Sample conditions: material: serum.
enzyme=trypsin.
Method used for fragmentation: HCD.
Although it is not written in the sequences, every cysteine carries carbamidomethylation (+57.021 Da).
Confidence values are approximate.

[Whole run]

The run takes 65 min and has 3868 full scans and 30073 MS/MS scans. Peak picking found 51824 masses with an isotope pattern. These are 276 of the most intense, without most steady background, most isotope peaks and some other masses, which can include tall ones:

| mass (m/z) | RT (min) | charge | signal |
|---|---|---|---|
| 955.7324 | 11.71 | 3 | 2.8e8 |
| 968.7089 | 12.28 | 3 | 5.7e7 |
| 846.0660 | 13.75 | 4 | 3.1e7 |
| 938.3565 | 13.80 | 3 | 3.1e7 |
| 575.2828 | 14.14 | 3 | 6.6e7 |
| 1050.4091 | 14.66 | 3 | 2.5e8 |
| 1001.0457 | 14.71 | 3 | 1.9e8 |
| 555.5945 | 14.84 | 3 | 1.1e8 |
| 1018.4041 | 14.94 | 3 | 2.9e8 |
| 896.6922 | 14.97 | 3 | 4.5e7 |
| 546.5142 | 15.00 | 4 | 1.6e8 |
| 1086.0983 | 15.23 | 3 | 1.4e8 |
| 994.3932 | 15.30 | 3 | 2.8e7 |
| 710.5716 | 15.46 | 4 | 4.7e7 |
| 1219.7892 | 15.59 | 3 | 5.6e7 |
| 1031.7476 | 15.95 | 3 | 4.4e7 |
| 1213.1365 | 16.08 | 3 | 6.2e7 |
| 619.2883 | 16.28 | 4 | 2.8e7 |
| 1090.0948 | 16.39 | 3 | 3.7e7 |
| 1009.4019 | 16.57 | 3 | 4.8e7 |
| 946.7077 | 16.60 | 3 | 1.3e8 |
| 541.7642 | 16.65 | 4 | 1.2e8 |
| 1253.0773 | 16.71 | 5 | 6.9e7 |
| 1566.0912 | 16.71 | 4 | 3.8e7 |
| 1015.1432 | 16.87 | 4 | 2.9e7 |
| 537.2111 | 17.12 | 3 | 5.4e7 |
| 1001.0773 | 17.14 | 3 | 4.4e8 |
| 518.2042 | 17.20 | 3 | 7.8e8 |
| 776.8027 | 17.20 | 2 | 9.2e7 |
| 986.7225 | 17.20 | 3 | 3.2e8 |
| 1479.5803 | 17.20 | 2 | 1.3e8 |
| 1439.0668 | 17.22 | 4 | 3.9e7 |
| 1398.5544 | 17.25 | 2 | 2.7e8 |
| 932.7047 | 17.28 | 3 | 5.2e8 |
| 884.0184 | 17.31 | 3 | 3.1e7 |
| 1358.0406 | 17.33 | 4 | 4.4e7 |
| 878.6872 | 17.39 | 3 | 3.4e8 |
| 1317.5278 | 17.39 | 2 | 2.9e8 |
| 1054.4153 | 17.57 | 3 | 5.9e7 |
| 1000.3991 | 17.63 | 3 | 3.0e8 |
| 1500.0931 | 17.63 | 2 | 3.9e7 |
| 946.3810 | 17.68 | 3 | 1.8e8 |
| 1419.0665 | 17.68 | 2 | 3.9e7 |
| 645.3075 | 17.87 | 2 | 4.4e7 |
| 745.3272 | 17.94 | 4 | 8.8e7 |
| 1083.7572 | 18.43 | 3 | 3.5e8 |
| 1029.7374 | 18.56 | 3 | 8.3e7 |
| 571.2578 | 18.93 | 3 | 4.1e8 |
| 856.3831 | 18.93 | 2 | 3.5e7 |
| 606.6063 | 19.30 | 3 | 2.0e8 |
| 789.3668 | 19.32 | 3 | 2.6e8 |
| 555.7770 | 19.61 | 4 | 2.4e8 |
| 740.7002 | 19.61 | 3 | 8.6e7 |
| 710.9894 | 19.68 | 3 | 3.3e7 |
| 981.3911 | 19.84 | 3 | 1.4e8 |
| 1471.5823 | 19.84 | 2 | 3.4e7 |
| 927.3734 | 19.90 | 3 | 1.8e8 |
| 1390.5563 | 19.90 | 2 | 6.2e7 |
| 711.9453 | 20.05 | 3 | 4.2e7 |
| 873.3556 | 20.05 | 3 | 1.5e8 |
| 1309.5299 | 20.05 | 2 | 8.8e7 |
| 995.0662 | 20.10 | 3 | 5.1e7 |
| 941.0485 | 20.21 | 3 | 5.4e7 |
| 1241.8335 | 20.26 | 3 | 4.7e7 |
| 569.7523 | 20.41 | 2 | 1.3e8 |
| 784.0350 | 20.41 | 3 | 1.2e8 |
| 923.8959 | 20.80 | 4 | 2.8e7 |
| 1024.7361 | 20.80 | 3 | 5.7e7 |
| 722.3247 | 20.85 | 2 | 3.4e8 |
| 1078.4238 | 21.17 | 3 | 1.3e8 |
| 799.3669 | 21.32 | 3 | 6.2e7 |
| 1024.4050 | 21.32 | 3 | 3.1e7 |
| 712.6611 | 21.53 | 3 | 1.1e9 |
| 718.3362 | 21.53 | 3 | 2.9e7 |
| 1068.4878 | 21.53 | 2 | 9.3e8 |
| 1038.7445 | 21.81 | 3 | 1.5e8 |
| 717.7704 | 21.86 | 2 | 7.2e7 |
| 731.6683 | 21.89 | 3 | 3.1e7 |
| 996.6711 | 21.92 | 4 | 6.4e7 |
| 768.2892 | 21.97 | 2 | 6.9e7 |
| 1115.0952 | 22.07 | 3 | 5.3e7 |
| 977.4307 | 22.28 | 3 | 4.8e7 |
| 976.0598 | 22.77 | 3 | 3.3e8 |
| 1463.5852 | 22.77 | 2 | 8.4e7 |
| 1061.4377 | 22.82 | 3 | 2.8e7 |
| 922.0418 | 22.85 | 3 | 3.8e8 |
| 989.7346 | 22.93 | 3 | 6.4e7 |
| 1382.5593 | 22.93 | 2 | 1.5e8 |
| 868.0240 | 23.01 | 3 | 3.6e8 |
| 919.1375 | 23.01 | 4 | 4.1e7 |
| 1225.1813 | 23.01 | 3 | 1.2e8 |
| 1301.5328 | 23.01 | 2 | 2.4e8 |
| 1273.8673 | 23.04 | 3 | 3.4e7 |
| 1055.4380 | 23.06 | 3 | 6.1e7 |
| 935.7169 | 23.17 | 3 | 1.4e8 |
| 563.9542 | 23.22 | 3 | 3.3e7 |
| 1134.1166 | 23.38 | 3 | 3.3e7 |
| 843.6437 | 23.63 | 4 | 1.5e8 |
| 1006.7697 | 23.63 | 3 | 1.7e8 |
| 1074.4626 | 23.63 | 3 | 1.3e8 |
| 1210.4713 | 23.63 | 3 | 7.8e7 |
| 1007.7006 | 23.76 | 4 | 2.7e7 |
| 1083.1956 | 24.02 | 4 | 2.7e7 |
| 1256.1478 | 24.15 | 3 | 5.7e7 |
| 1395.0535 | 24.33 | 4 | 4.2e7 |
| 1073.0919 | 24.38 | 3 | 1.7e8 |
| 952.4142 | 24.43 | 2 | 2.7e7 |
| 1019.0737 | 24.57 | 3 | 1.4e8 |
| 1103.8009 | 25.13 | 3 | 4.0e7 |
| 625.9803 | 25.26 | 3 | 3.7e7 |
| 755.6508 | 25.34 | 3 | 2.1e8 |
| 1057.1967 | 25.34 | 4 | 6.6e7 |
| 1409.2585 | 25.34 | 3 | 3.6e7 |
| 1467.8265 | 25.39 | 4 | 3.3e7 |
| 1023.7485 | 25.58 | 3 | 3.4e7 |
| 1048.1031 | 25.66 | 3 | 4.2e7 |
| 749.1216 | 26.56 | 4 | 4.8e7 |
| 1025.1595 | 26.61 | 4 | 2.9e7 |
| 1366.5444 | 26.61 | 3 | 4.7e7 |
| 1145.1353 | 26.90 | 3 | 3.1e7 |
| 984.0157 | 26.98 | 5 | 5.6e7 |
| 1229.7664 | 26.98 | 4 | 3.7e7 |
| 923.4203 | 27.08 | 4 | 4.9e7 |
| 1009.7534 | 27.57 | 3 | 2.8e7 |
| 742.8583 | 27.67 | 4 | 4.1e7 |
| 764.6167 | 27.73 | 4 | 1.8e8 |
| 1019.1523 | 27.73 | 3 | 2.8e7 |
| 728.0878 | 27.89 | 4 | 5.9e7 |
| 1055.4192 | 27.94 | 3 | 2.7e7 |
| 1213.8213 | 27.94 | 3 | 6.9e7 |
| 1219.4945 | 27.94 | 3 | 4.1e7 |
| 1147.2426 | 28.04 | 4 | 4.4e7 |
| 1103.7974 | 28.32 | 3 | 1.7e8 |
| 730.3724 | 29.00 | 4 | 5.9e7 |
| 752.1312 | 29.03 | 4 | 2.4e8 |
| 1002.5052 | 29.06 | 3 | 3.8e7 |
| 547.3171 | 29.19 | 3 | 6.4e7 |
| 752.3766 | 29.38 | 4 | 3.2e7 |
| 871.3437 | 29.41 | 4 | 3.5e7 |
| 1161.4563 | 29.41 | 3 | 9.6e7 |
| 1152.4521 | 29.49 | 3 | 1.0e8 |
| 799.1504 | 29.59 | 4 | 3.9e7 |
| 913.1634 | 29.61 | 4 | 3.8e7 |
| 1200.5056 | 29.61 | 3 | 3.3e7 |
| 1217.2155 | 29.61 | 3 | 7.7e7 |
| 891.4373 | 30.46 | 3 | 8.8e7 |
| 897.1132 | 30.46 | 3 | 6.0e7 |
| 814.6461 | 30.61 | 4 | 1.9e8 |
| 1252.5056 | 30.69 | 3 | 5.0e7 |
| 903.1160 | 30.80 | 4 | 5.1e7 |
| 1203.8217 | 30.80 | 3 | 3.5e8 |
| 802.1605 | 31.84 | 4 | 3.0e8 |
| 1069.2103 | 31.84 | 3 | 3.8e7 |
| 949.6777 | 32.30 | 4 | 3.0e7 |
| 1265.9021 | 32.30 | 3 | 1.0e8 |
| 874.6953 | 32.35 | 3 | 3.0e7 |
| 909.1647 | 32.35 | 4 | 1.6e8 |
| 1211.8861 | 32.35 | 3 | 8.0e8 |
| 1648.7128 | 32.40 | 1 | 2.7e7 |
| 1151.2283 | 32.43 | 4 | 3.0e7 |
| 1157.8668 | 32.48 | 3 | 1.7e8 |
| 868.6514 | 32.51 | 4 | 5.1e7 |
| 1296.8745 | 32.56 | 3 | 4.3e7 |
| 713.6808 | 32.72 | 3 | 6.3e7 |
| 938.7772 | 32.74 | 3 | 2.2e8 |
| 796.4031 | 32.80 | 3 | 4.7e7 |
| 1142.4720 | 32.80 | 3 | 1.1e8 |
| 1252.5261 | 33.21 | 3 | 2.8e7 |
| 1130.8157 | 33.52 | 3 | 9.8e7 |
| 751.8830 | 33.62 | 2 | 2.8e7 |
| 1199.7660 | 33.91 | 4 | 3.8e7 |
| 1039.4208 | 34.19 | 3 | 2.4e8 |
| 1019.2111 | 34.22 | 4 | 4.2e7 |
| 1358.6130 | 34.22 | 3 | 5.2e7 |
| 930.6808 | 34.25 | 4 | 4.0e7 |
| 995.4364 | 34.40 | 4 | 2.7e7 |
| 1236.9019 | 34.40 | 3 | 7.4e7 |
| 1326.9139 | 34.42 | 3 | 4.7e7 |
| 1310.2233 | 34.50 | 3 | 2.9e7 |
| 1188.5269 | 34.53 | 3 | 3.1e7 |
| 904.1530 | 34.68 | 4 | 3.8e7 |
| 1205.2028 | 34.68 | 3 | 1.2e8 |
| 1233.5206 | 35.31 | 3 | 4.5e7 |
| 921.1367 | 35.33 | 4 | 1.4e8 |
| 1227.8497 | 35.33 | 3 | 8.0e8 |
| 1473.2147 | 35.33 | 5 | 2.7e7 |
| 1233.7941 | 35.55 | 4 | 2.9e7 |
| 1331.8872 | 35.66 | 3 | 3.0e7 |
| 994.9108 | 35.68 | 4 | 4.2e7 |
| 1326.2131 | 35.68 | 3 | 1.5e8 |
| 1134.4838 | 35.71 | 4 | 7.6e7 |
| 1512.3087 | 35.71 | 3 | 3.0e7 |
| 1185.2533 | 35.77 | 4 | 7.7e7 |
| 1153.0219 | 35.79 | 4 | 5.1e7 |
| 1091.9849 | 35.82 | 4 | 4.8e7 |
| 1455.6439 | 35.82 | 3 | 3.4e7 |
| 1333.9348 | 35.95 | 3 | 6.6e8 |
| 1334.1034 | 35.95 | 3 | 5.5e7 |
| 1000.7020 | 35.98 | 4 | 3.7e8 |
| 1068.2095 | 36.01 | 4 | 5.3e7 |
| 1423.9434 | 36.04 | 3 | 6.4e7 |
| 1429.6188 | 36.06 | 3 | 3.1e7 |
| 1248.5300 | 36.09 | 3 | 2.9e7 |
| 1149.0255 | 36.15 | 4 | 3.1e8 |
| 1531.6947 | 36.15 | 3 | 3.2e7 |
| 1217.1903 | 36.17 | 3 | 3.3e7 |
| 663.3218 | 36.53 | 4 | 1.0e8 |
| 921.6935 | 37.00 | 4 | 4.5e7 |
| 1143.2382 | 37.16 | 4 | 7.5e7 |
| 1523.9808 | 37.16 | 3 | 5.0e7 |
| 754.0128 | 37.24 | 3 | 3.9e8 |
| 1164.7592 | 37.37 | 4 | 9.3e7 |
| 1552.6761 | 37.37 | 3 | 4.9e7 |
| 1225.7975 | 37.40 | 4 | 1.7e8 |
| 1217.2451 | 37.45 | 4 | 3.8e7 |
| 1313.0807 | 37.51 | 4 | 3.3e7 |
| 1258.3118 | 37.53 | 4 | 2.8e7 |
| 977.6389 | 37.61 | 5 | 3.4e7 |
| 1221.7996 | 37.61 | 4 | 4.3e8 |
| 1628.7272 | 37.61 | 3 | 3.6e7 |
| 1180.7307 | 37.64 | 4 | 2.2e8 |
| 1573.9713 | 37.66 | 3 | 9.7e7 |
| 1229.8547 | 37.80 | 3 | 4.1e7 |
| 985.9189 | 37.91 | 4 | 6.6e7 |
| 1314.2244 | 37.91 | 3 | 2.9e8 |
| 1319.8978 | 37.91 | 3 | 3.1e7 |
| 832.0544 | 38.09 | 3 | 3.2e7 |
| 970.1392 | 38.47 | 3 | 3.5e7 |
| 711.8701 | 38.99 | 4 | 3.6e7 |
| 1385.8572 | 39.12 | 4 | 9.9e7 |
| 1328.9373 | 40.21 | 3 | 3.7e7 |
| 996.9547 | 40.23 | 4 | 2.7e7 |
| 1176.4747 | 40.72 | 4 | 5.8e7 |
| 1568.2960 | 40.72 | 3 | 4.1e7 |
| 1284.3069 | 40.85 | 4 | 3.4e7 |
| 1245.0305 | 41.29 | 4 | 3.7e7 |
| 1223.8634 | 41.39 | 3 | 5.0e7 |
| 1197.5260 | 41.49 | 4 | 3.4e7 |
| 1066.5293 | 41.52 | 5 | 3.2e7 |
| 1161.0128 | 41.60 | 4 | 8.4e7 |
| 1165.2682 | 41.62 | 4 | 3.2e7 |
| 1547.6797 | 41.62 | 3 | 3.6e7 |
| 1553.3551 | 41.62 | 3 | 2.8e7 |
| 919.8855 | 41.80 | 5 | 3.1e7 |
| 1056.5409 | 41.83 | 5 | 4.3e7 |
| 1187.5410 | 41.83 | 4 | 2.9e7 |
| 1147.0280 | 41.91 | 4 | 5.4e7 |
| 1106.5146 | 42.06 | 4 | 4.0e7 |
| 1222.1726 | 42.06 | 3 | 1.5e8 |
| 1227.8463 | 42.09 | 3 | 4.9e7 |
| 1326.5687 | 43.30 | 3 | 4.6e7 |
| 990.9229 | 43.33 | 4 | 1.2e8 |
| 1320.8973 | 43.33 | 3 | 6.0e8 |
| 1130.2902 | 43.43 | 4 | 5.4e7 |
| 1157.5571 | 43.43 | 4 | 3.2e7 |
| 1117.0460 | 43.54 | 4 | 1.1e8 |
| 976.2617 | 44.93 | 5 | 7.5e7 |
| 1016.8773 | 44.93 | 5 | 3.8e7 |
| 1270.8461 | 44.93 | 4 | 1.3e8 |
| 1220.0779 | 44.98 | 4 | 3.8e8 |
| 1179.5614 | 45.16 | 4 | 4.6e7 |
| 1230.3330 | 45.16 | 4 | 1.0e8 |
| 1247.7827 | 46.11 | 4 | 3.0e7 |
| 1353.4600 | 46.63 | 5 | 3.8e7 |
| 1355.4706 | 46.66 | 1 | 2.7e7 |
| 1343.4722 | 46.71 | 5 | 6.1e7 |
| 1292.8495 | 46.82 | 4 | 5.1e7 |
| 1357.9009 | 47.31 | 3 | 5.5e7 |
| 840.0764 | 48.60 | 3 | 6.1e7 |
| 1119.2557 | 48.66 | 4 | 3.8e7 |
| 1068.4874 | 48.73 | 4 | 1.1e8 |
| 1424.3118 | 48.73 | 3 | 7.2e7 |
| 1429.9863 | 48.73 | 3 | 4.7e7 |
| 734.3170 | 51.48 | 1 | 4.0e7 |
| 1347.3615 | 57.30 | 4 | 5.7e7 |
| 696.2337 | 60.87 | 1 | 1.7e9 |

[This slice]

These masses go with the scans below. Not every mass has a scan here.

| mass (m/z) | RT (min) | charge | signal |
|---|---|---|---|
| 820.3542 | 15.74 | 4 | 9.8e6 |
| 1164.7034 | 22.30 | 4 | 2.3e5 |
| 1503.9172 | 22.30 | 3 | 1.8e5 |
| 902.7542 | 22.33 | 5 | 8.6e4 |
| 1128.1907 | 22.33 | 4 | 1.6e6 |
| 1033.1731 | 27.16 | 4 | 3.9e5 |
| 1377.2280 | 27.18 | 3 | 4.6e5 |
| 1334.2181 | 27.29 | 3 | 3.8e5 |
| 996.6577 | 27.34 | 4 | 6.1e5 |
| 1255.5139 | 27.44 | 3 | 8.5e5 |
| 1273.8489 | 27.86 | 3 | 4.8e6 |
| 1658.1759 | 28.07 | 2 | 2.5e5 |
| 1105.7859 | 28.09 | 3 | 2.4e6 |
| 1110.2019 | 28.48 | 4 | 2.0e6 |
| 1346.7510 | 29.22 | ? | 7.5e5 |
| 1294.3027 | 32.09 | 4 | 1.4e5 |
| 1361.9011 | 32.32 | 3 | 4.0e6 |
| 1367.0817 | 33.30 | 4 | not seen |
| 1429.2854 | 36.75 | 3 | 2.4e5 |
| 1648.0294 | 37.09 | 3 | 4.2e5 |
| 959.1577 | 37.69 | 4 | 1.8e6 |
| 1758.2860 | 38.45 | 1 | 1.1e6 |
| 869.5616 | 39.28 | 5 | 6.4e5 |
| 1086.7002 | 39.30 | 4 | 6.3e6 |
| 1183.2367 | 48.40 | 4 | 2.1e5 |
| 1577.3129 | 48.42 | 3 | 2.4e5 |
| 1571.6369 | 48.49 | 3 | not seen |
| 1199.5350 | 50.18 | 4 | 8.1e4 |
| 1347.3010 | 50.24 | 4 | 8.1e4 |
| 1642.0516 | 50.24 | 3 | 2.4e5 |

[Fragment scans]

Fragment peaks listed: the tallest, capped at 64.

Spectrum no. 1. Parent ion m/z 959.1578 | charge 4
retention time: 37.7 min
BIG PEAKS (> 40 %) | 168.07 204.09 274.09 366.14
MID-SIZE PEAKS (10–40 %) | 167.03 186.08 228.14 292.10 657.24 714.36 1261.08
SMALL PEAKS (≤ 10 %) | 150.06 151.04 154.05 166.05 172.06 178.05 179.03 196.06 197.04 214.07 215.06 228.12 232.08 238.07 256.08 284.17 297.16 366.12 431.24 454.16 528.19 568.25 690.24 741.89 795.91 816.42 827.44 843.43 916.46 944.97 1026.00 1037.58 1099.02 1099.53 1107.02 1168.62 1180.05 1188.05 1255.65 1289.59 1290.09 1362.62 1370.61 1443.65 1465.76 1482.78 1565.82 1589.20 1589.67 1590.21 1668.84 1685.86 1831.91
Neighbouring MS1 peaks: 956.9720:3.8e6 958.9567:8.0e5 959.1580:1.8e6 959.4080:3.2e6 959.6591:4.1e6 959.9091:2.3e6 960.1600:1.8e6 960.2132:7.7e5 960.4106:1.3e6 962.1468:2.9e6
Rank 1: N(+2350.83)LSMPLLPADFHK (probable, 90%)
Annotation:
204.09,HexNAc
366.14,HexHexNAc
274.09,NeuAc-H2O
168.07,HexNAc-2H2O
186.08,HexNAc-H2O
657.24,HexHexNAcNeuAc
292.10,NeuAc
228.14,b2
714.36,y6
1685.86,Y1
1037.58,y9
1482.78,Y0
528.19,Hex2HexNAc
843.43,Y1^2+
1107.02,Y4^2+
1831.91,Y1+Fuc
1188.05,Y5^2+
916.46,Y1+Fuc^2+
1255.65,y11
741.89,Y0^2+
827.44,y7
1168.62,y10
1026.00,Y3^2+
568.25,int. PADFH
297.16,b3-18
431.24,y3
944.97,Y2^2+
284.17,y2

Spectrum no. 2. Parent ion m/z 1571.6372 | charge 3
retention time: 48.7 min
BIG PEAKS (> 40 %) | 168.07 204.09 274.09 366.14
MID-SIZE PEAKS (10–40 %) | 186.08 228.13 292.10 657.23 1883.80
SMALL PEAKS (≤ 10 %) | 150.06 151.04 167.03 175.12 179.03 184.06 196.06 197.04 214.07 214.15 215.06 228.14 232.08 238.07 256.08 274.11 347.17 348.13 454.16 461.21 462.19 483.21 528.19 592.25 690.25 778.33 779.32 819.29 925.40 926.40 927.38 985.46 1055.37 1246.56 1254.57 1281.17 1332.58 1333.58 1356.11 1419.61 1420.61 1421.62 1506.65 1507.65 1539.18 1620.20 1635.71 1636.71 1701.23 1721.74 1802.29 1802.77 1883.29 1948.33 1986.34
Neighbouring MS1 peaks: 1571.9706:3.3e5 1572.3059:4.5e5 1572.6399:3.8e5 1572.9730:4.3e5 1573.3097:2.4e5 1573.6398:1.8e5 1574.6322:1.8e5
Rank 1: QLEEFLN(+2204.77)QSSPFYFWMNGDR (probable, 90%)
Annotation:
204.09,HexNAc
366.14,HexHexNAc
274.09,NeuAc-H2O
168.07,HexNAc-2H2O
657.23,HexHexNAcNeuAc
186.08,HexNAc-H2O
292.10,NeuAc
528.19,Hex2HexNAc
175.12,y1
347.17,y3
1356.11,Y1^2+
1332.58,y10
1507.65,y12 M+1
778.33,y6
592.25,y5
1421.62,y11 M+2
1506.65,y12
1420.61,y11 M+1
483.21,b4-17
925.40,y7
461.21,y4
985.46,b8-17
1419.61,y11
214.15,a2
1254.57,Y0^2+

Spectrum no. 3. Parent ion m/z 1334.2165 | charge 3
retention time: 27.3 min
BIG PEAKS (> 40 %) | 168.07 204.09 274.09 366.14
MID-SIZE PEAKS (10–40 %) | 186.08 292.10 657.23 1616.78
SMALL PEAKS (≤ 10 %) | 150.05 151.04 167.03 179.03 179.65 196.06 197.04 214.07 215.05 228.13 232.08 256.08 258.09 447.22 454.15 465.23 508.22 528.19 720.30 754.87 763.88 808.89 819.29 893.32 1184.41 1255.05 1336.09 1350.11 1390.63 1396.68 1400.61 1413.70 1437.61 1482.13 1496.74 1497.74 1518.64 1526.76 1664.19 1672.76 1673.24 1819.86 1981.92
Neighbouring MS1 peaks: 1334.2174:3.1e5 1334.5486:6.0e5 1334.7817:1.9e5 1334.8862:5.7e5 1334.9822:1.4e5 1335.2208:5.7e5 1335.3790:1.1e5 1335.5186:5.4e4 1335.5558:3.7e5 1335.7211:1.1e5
Rank 1: no reliable match

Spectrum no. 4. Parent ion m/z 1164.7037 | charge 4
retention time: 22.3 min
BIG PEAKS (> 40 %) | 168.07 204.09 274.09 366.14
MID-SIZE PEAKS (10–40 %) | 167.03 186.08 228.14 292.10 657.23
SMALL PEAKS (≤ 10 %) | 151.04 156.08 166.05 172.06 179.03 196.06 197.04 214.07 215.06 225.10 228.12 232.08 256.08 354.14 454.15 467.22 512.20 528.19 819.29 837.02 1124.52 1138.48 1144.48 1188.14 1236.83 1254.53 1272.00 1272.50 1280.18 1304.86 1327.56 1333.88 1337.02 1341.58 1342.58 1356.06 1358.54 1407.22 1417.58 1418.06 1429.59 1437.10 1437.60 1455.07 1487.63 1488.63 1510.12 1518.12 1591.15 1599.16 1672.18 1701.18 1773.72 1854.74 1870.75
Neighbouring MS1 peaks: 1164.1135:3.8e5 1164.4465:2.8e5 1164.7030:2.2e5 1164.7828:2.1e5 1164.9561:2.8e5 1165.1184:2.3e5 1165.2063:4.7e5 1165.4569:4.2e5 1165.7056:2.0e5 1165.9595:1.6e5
Rank 1: SHEIWTHSCPQSPGN(+2350.83)GTDASH (probable, 90%)
Annotation:
204.09,HexNAc
366.14,HexHexNAc
274.09,NeuAc-H2O
168.07,HexNAc-2H2O
657.23,HexHexNAcNeuAc
186.08,HexNAc-H2O
292.10,NeuAc
1254.53,Y1^2+
1437.60,Y3^2+ M+1
528.19,Hex2HexNAc
1518.12,Y4^2+
354.14,b3
1356.06,Y2^2+
225.10,b2
1437.10,Y3^2+
1138.48,b9
156.08,y1
1599.16,Y5^2+
467.22,b4
512.20,HexHexNAcFuc

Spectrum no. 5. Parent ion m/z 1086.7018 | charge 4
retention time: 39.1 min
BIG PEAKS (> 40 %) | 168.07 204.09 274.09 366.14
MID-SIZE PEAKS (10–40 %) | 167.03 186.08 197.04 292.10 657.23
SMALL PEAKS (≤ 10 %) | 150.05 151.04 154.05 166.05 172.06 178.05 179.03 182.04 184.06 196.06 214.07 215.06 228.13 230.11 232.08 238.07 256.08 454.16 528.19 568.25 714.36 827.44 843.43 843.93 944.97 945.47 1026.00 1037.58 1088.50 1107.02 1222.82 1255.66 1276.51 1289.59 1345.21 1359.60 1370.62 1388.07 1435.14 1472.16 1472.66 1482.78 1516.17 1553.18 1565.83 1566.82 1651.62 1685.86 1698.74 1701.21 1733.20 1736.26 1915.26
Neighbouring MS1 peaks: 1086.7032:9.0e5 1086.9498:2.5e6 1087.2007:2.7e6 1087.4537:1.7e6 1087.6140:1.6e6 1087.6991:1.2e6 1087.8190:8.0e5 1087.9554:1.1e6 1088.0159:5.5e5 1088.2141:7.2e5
Rank 1: N(+2861.00)LSMPLLPADFHK (probable, 90%)
Annotation:
204.09,HexNAc
366.14,HexHexNAc
274.09,NeuAc-H2O
168.07,HexNAc-2H2O
657.23,HexHexNAcNeuAc
292.10,NeuAc
186.08,HexNAc-H2O
228.13,b2
1685.86,Y1
714.36,y6
1482.78,Y0
1037.58,y9
528.19,Hex2HexNAc
1107.02,Y4^2+
843.93,Y1^2+ M+1
843.43,Y1^2+
945.47,Y2^2+ M+1
1026.00,Y3^2+
827.44,y7
568.25,int. PADFH
944.97,Y2^2+

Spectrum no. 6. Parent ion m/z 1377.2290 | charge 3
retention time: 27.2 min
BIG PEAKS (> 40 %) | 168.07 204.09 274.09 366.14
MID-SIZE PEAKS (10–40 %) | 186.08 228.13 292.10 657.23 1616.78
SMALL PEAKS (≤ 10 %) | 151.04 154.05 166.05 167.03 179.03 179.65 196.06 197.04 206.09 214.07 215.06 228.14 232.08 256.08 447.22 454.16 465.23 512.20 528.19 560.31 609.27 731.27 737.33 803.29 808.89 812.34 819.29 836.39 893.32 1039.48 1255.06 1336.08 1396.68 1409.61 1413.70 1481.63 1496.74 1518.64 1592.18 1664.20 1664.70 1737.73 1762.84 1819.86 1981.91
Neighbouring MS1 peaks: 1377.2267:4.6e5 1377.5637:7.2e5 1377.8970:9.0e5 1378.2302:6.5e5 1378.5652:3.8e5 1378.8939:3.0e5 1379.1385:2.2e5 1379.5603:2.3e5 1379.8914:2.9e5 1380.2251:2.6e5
Rank 1: ITYSIVQTN(+2715.96)CSK (probable, 90%)
Annotation:
204.09,HexNAc
366.14,HexHexNAc
168.07,HexNAc-2H2O
274.09,NeuAc-H2O
657.23,HexHexNAcNeuAc
186.08,HexNAc-H2O
1616.78,Y1
292.10,NeuAc
512.20,HexHexNAcFuc
1413.70,Y0
528.19,Hex2HexNAc
1981.91,Y3
1819.86,Y2
447.22,b4-18
609.27,y5
808.89,Y1^2+
737.33,y6
465.23,b4
560.31,b5-18
1762.84,Y1+Fuc
836.39,y7

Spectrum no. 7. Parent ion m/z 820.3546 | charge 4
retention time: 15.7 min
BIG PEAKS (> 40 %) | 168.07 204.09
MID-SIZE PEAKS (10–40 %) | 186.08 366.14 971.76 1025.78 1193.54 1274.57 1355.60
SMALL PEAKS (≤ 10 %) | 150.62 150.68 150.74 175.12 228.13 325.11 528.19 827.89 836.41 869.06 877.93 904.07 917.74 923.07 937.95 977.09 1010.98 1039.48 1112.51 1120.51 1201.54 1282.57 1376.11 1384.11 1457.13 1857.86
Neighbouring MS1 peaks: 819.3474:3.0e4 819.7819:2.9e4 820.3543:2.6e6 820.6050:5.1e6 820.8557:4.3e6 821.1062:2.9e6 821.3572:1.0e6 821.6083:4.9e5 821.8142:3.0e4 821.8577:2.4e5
Rank 1: none found

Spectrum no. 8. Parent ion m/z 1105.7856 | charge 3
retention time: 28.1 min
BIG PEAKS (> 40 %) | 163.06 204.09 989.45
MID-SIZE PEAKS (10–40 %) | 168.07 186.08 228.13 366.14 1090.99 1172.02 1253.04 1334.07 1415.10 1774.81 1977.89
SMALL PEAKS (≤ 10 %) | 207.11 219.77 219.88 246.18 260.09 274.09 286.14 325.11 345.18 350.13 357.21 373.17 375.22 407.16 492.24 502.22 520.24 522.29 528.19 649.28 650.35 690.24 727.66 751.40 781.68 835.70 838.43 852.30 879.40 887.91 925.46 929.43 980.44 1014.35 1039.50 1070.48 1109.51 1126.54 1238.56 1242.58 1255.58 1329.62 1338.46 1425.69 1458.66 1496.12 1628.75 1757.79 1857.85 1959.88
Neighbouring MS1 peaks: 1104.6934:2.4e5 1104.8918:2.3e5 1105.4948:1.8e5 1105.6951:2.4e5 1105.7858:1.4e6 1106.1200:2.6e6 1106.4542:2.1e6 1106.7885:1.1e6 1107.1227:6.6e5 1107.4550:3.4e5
Rank 1: FSDGLESN(+1540.53)SSTQFEVK (probable, 90%)
Annotation:
204.09,HexNAc
989.45,Y1^2+
168.07,HexNAc-2H2O
1977.89,Y1
366.14,HexHexNAc
186.08,HexNAc-H2O
1253.04,Y4^2+
1090.99,Y2^2+
1172.02,Y3^2+
1334.07,Y5^2+
1774.81,Y0
887.91,Y0^2+
528.19,Hex2HexNAc
522.29,y4
925.46,y8
246.18,y2
838.43,y7
1126.54,y10
492.24,a5
375.22,y3
649.28,b6
751.40,y6
1255.58,y11
781.68,Y3^3+
650.35,y5
520.24,b5
727.66,Y2^3+
357.21,y3-18
407.16,b4
260.09,int. SDG
1039.50,y9
373.17,int. SDGL
1238.56,y11-17
207.11,a2
1425.69,y13
835.70,Y4^3+
350.13,b3
286.14,int. DGL
1109.51,y10-17

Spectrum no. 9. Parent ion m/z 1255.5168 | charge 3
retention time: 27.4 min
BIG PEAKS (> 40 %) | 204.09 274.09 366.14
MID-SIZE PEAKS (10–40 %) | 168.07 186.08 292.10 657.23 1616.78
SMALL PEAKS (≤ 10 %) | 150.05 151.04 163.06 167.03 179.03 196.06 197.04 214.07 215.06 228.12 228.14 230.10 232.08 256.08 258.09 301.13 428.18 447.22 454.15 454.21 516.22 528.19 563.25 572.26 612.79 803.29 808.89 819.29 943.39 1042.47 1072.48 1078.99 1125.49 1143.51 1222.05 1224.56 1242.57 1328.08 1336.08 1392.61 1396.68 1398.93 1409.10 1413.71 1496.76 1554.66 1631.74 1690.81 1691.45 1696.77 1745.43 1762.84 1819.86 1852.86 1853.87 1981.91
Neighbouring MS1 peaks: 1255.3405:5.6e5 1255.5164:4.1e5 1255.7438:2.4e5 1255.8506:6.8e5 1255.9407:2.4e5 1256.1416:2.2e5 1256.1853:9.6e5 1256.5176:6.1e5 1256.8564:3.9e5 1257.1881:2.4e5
Rank 1: none found

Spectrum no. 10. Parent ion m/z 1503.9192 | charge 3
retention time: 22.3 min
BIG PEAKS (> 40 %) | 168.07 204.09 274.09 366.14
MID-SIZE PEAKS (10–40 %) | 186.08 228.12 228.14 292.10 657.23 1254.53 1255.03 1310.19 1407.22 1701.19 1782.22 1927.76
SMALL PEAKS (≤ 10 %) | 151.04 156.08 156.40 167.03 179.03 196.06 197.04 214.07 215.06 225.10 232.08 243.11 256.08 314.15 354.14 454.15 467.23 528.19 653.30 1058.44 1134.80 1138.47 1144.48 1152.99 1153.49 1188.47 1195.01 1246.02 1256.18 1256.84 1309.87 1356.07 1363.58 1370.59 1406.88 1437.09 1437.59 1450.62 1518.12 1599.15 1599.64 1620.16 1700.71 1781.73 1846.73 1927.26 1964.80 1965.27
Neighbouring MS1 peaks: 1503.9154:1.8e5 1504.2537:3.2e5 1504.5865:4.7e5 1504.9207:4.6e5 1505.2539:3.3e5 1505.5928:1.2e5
Rank 1: SHEIWTHSCPQSPGN(+2204.77)GTDASH (probable, 90%)
Annotation:
204.09,HexNAc
366.14,HexHexNAc
168.07,HexNAc-2H2O
274.09,NeuAc-H2O
1255.03,Y1^2+ M+1
657.23,HexHexNAcNeuAc
186.08,HexNAc-H2O
292.10,NeuAc
1254.53,Y1^2+
354.14,b3
1437.59,Y3^2+ M+1
1599.64,Y5^2+ M+1
1518.12,Y4^2+
467.23,b4
1700.71,b15-18
156.08,y1
225.10,b2
1153.49,Y0^2+ M+1
1138.47,b9
528.19,Hex2HexNAc
1356.07,Y2^2+
243.11,y2
1599.15,Y5^2+
1437.09,Y3^2+
314.15,y3
1152.99,Y0^2+
1363.58,b11
1450.62,b12
653.30,b5

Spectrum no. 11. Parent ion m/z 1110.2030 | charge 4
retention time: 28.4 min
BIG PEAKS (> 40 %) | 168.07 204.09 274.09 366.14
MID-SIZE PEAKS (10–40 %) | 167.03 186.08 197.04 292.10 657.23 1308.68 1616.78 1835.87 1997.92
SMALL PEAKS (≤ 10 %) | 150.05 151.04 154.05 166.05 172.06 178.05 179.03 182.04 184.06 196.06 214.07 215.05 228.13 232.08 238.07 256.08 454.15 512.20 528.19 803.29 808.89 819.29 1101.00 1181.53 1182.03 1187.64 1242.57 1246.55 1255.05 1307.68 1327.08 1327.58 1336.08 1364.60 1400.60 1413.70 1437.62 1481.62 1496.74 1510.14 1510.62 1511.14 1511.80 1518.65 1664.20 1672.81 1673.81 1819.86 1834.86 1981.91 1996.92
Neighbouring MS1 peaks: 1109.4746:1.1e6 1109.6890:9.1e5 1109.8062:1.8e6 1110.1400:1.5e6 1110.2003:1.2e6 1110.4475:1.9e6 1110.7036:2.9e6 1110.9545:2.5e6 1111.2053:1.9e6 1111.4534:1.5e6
Rank 1: no peptide assigned

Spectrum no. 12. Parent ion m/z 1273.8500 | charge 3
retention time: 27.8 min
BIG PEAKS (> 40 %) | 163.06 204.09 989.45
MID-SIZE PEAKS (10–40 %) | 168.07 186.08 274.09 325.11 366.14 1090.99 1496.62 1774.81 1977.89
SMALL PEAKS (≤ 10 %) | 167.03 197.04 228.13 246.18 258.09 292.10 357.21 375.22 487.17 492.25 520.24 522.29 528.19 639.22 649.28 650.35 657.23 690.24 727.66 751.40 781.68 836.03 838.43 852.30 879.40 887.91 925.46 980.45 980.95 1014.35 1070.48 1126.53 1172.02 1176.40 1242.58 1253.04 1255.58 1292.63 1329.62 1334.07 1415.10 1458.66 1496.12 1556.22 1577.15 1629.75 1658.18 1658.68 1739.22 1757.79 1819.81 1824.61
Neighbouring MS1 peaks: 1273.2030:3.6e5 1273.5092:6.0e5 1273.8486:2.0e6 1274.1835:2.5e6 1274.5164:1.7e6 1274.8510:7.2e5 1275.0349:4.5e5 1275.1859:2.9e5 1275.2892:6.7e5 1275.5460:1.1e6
Rank 1: FSDGLESN(+2042.72)SSTQFEVK via the M+2 peak (probable, 90%)
Annotation:
204.09,HexNAc
989.45,Y1^2+
366.14,HexHexNAc
168.07,HexNAc-2H2O
186.08,HexNAc-H2O
1977.89,Y1
1090.99,Y2^2+
274.09,NeuAc-H2O
1774.81,Y0
1172.02,Y3^2+
528.19,Hex2HexNAc
1253.04,Y4^2+
887.91,Y0^2+
1334.07,Y5^2+
522.29,y4
925.46,y8
246.18,y2
657.23,HexHexNAcNeuAc
292.10,NeuAc
838.43,y7
751.40,y6
1126.53,y10
492.25,a5
650.35,y5
375.22,y3
1255.58,y11
781.68,Y3^3+
649.28,b6
727.66,Y2^3+
520.24,b5
357.21,y3-18

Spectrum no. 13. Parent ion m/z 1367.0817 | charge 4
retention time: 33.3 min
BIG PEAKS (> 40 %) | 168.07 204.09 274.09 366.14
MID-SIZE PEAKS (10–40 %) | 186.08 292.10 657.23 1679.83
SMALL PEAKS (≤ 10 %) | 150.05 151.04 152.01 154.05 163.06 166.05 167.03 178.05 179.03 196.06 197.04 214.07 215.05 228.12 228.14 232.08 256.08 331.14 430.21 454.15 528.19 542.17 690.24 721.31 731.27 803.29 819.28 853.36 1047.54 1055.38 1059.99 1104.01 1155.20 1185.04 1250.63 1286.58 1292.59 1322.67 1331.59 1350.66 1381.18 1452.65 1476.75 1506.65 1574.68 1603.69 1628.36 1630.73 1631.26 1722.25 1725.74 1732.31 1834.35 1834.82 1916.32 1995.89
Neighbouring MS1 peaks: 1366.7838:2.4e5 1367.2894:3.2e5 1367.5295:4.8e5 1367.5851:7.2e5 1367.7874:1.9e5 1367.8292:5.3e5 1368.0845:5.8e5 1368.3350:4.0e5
Rank 1: unassigned

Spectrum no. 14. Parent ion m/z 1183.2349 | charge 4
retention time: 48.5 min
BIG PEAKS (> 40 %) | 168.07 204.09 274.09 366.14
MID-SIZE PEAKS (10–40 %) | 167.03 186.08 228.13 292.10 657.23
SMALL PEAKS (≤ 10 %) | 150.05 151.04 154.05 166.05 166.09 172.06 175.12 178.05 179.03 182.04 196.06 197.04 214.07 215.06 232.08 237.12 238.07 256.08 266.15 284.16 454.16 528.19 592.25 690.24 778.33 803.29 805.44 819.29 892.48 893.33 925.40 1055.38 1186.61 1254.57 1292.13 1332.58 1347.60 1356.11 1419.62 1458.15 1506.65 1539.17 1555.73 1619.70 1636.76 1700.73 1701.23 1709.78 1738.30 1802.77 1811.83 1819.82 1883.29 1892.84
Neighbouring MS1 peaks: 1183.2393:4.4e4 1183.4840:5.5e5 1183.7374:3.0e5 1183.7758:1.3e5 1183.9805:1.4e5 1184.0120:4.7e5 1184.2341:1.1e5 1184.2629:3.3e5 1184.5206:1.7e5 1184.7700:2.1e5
Rank 1: QLEEFLNQSSPFYFWMNGDR carrying about 2222 Da of N-glycan of unsettled composition (probable, 90%)
Annotation:
204.09,HexNAc
366.14,HexHexNAc
274.09,NeuAc-H2O
168.07,HexNAc-2H2O
657.23,HexHexNAcNeuAc
292.10,NeuAc
228.13,int. LN
186.08,HexNAc-H2O
528.19,Hex2HexNAc
1701.23,Y5^2+ M+1
1356.11,Y1^2+
1332.58,y10
1619.70,Y4^2+
592.25,y5
778.33,y6
1700.73,Y5^2+
925.40,y7
1506.65,y12
175.12,y1
1419.62,y11
1254.57,Y0^2+

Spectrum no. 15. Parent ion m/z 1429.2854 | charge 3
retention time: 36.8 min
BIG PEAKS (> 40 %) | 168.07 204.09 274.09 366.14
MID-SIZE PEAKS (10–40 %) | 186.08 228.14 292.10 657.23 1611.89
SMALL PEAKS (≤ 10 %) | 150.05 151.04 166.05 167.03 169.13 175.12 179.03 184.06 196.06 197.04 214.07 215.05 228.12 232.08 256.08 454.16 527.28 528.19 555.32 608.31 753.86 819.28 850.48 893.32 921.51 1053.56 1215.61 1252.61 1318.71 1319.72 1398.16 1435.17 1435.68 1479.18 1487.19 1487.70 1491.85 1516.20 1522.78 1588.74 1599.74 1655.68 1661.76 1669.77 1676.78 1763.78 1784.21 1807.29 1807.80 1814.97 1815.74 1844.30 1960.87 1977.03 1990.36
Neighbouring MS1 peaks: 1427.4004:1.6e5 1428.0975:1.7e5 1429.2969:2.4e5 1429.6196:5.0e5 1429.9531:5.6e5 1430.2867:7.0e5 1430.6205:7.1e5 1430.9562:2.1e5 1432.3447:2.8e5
Rank 1: unidentified

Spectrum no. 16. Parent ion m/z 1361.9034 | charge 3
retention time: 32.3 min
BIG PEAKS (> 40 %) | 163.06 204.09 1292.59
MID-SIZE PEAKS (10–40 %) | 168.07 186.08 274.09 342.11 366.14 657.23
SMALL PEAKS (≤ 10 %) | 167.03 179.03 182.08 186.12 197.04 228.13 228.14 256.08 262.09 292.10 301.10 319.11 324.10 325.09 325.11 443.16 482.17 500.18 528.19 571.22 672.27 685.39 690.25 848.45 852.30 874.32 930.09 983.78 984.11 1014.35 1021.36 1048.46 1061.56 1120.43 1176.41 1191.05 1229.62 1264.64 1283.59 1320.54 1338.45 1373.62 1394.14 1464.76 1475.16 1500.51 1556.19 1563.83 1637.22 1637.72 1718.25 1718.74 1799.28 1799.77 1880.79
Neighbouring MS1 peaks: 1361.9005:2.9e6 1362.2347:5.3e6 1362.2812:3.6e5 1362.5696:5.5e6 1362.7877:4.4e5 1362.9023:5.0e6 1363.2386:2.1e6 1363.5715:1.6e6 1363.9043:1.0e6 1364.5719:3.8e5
Rank 1: STGKPTLYNVSLVM(+15.99)SDTAGTCY, glycosylated (about 1703 Da of glycan, composition uncertain) (probable, 90%)
Annotation:
204.09,HexNAc
1292.59,Y1^2+
366.14,HexHexNAc
168.07,HexNAc-2H2O
186.08,HexNAc-H2O
342.11,y2
528.19,Hex2HexNAc
1637.72,Y5^2+ M+1
1394.14,Y2^2+
1475.16,Y3^2+
1556.19,Y4^2+
186.12,int. GK
1021.36,y9
1191.05,Y0^2+
984.11,Y3^3+ M+1
1320.54,y12
1637.22,Y5^2+
848.45,b8
1061.56,b10
1120.43,y10
482.17,y4-18
685.39,b7
301.10,int. GTC-18
500.18,y4
571.22,y5
262.09,int. TC
672.27,y6
324.10,y2-18
443.16,y3
983.78,Y3^3+
319.11,int. GTC
182.08,y1
874.32,y8

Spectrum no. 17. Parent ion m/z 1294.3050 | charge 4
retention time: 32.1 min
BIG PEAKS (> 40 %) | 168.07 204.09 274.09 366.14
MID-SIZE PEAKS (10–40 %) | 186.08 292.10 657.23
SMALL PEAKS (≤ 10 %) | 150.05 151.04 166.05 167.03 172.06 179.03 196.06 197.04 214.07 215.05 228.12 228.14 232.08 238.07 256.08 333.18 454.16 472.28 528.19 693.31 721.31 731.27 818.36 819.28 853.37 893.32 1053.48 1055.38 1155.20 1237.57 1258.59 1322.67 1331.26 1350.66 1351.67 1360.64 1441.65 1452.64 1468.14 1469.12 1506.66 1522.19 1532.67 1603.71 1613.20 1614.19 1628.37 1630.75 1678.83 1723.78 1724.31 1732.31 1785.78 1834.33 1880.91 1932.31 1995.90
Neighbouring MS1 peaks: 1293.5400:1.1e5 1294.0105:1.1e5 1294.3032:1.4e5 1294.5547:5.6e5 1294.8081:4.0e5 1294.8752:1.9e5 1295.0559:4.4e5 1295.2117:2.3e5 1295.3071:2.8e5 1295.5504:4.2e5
Rank 1: REQFCPPPPQIPNAQN(+1913.68)MTTTVNYQDGEK (probable, 90%)
Annotation:
204.09,HexNAc
366.14,HexHexNAc
274.09,NeuAc-H2O
168.07,HexNAc-2H2O
657.23,HexHexNAcNeuAc
186.08,HexNAc-H2O
292.10,NeuAc
1732.31,Y1^2+
528.19,Hex2HexNAc
1351.67,b11 M+1
721.31,b5
1350.66,b11
1322.67,a11
1995.90,Y4^2+
853.37,y7
1237.57,b10
1630.75,Y0^2+
1155.20,Y1^3+
333.18,y3
1053.48,y9
818.36,b6
693.31,a5

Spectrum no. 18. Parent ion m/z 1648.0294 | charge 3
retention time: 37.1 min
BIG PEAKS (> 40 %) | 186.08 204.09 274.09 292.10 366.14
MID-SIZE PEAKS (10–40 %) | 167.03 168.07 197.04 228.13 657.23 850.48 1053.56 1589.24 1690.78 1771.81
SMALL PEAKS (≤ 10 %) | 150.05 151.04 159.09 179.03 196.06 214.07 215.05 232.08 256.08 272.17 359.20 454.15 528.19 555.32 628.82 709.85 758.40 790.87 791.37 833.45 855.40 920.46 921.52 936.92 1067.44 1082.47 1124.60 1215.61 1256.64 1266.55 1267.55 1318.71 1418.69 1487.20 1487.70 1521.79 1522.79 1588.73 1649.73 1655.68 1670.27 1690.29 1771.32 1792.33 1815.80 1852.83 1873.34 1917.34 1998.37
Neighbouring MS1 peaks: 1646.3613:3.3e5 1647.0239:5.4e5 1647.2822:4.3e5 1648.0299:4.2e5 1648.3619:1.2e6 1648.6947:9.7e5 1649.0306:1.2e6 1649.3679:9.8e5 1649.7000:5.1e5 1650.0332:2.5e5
Rank 1: unassigned

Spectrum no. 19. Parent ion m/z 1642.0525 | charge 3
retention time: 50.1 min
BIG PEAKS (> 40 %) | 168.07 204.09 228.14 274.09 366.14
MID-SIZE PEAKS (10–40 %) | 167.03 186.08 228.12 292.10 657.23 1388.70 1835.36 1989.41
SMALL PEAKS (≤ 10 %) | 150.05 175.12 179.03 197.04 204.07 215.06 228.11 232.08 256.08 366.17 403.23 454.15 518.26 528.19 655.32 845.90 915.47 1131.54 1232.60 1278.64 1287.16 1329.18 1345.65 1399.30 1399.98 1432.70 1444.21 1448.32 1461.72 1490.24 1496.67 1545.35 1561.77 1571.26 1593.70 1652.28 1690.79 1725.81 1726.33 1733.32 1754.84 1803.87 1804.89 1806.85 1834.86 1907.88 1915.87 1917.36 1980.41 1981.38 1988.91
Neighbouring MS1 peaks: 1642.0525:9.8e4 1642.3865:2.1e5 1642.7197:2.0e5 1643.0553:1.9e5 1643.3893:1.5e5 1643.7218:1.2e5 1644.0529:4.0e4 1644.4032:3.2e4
Rank 1: VTQN(+2350.83)LTLIEESLTSEFIHDIDR (probable, 90%)
Annotation:
204.09,HexNAc
366.14,HexHexNAc
274.09,NeuAc-H2O
168.07,HexNAc-2H2O
657.23,HexHexNAcNeuAc
186.08,HexNAc-H2O
292.10,NeuAc
1388.70,Y1^2+
1461.72,Y1+Fuc^2+
528.19,Hex2HexNAc
1652.28,Y4^2+
1690.79,y14
175.12,y1
1490.24,Y2^2+
655.32,y5
518.26,y4
1571.26,Y3^2+
1131.54,y9
1803.87,y15
915.47,y7
1432.70,y12
403.23,y3
1232.60,y10
1733.32,Y5^2+
1287.16,Y0^2+
845.90,y14^2+

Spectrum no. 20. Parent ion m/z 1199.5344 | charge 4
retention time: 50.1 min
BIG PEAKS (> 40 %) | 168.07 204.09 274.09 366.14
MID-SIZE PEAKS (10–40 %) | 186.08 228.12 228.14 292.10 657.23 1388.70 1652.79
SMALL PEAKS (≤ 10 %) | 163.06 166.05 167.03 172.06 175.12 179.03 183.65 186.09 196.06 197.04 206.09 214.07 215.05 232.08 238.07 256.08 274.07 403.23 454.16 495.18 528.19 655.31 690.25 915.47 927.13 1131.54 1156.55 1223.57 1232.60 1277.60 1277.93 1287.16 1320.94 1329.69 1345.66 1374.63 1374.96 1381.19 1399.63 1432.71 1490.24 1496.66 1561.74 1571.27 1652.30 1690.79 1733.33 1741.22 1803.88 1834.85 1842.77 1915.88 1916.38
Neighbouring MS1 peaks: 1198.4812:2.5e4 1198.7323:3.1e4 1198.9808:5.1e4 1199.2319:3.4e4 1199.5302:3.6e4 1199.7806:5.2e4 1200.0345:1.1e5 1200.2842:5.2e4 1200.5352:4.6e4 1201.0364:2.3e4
Rank 1: VTQNLTLIEESLTSEFIHDIDR plus an N-glycan near 2222 Da; its composition is open (probable, 90%)
Annotation:
204.09,HexNAc
366.14,HexHexNAc
274.09,NeuAc-H2O
168.07,HexNAc-2H2O
657.23,HexHexNAcNeuAc
186.08,HexNAc-H2O
292.10,NeuAc
1652.79,Y4^2+ M+1
1388.70,Y1^2+
1733.33,Y5^2+
1652.30,Y4^2+
528.19,Hex2HexNAc
1571.27,Y3^2+
1690.79,y14
1490.24,Y2^2+
175.12,y1
655.31,y5
1432.71,y12
1803.88,y15
1561.74,y13
915.47,y7
1345.66,y11
1131.54,y9
403.23,y3
1232.60,y10
1287.16,Y0^2+

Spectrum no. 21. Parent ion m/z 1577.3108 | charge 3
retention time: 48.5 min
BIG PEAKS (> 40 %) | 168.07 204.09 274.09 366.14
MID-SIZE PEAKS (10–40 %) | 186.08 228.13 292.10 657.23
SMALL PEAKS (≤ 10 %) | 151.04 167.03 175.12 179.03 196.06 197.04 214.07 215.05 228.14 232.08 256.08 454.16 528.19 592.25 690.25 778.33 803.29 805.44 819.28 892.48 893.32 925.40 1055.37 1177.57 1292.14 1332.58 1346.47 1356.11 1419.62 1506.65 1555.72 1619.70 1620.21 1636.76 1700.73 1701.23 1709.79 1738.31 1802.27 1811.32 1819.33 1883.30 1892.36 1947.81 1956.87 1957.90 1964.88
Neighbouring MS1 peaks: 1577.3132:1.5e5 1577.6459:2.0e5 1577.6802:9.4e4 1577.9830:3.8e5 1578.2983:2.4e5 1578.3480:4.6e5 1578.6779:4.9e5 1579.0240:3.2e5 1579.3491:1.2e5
Rank 1: QLEEFLNQSSPFYFWMNGDR, glycosylated (about 2222 Da of glycan, composition uncertain) (probable, 90%)
Annotation:
204.09,HexNAc
366.14,HexHexNAc
274.09,NeuAc-H2O
168.07,HexNAc-2H2O
657.23,HexHexNAcNeuAc
186.08,HexNAc-H2O
292.10,NeuAc
528.19,Hex2HexNAc
1356.11,Y1^2+
1620.21,Y4^2+ M+1
1332.58,y10
1701.23,Y5^2+ M+1
778.33,y6
925.40,y7
1506.65,y12
1419.62,y11
175.12,y1
592.25,y5
1619.70,Y4^2+
1700.73,Y5^2+

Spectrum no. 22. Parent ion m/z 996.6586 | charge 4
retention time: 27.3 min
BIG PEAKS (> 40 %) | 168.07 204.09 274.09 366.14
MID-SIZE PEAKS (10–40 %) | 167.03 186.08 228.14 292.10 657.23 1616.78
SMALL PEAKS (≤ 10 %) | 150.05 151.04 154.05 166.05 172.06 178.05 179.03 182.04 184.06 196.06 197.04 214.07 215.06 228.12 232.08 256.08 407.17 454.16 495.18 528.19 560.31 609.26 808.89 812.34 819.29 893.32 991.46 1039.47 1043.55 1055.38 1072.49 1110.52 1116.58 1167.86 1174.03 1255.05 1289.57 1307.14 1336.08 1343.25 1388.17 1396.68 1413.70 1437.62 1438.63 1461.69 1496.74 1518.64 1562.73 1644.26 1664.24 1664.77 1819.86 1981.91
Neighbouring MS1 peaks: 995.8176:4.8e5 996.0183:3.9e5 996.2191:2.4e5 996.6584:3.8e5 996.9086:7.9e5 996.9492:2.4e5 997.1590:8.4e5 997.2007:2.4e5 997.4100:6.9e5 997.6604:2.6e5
Rank 1: none found

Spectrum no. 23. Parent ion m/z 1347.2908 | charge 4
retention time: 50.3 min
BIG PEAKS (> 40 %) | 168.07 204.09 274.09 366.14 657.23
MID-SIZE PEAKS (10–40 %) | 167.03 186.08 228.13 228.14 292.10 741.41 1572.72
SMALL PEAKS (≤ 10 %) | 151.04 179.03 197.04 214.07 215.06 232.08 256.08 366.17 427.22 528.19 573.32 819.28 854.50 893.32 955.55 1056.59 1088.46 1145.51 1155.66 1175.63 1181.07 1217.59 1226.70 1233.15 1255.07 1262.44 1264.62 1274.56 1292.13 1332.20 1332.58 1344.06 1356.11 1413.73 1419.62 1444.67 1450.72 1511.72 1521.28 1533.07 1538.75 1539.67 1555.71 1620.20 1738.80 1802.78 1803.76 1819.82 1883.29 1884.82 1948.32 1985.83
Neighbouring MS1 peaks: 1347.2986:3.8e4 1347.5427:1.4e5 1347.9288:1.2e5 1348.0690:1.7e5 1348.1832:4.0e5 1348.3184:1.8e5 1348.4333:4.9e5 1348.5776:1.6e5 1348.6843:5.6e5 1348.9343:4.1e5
Rank 1: no reliable match

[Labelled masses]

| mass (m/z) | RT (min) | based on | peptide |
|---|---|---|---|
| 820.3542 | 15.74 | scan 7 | unlabelled |
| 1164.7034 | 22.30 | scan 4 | SHEIWTHSCPQSPGN(+2350.83)GTDASH |
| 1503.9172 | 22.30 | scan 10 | SHEIWTHSCPQSPGN(+2204.77)GTDASH |
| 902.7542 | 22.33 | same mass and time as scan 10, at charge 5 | SHEIWTHSCPQSPGN(+2204.77)GTDASH |
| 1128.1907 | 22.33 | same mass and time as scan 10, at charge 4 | SHEIWTHSCPQSPGN(+2204.77)GTDASH |
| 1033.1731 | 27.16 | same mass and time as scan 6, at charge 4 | ITYSIVQTN(+2715.96)CSK |
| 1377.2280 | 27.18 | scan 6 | ITYSIVQTN(+2715.96)CSK |
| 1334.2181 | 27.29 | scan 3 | unlabelled |
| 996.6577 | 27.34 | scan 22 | unlabelled |
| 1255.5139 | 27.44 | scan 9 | unlabelled |
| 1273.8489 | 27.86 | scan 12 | FSDGLESN(+2042.72)SSTQFEVK via the M+2 peak |
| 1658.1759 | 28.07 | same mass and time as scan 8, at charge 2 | FSDGLESN(+1540.53)SSTQFEVK |
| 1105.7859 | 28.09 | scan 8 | FSDGLESN(+1540.53)SSTQFEVK |
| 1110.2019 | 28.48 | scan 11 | unlabelled |
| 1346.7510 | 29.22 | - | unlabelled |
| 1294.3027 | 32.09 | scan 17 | REQFCPPPPQIPNAQN(+1913.68)MTTTVNYQDGEK |
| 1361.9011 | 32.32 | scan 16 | STGKPTLYNVSLVM(+15.99)SDTAGTCY with an N-glycan of about 1703 Da, composition not settled |
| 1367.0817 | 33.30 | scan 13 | unlabelled |
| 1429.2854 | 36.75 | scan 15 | unlabelled |
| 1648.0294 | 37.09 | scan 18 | unlabelled |
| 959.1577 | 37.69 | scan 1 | N(+2350.83)LSMPLLPADFHK |
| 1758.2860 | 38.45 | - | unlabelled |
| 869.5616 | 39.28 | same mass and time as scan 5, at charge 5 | N(+2861.00)LSMPLLPADFHK |
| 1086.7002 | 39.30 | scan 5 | N(+2861.00)LSMPLLPADFHK |
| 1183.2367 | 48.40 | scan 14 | QLEEFLNQSSPFYFWMNGDR with an N-glycan of about 2222 Da, composition not settled |
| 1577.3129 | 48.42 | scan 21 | QLEEFLNQSSPFYFWMNGDR plus an N-glycan near 2222 Da; its composition is open |
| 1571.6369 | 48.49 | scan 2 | QLEEFLN(+2204.77)QSSPFYFWMNGDR |
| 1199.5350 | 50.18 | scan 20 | VTQNLTLIEESLTSEFIHDIDR, glycosylated (about 2222 Da of glycan, composition uncertain) |
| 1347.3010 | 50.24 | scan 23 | unlabelled |
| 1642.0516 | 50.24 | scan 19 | VTQN(+2350.83)LTLIEESLTSEFIHDIDR |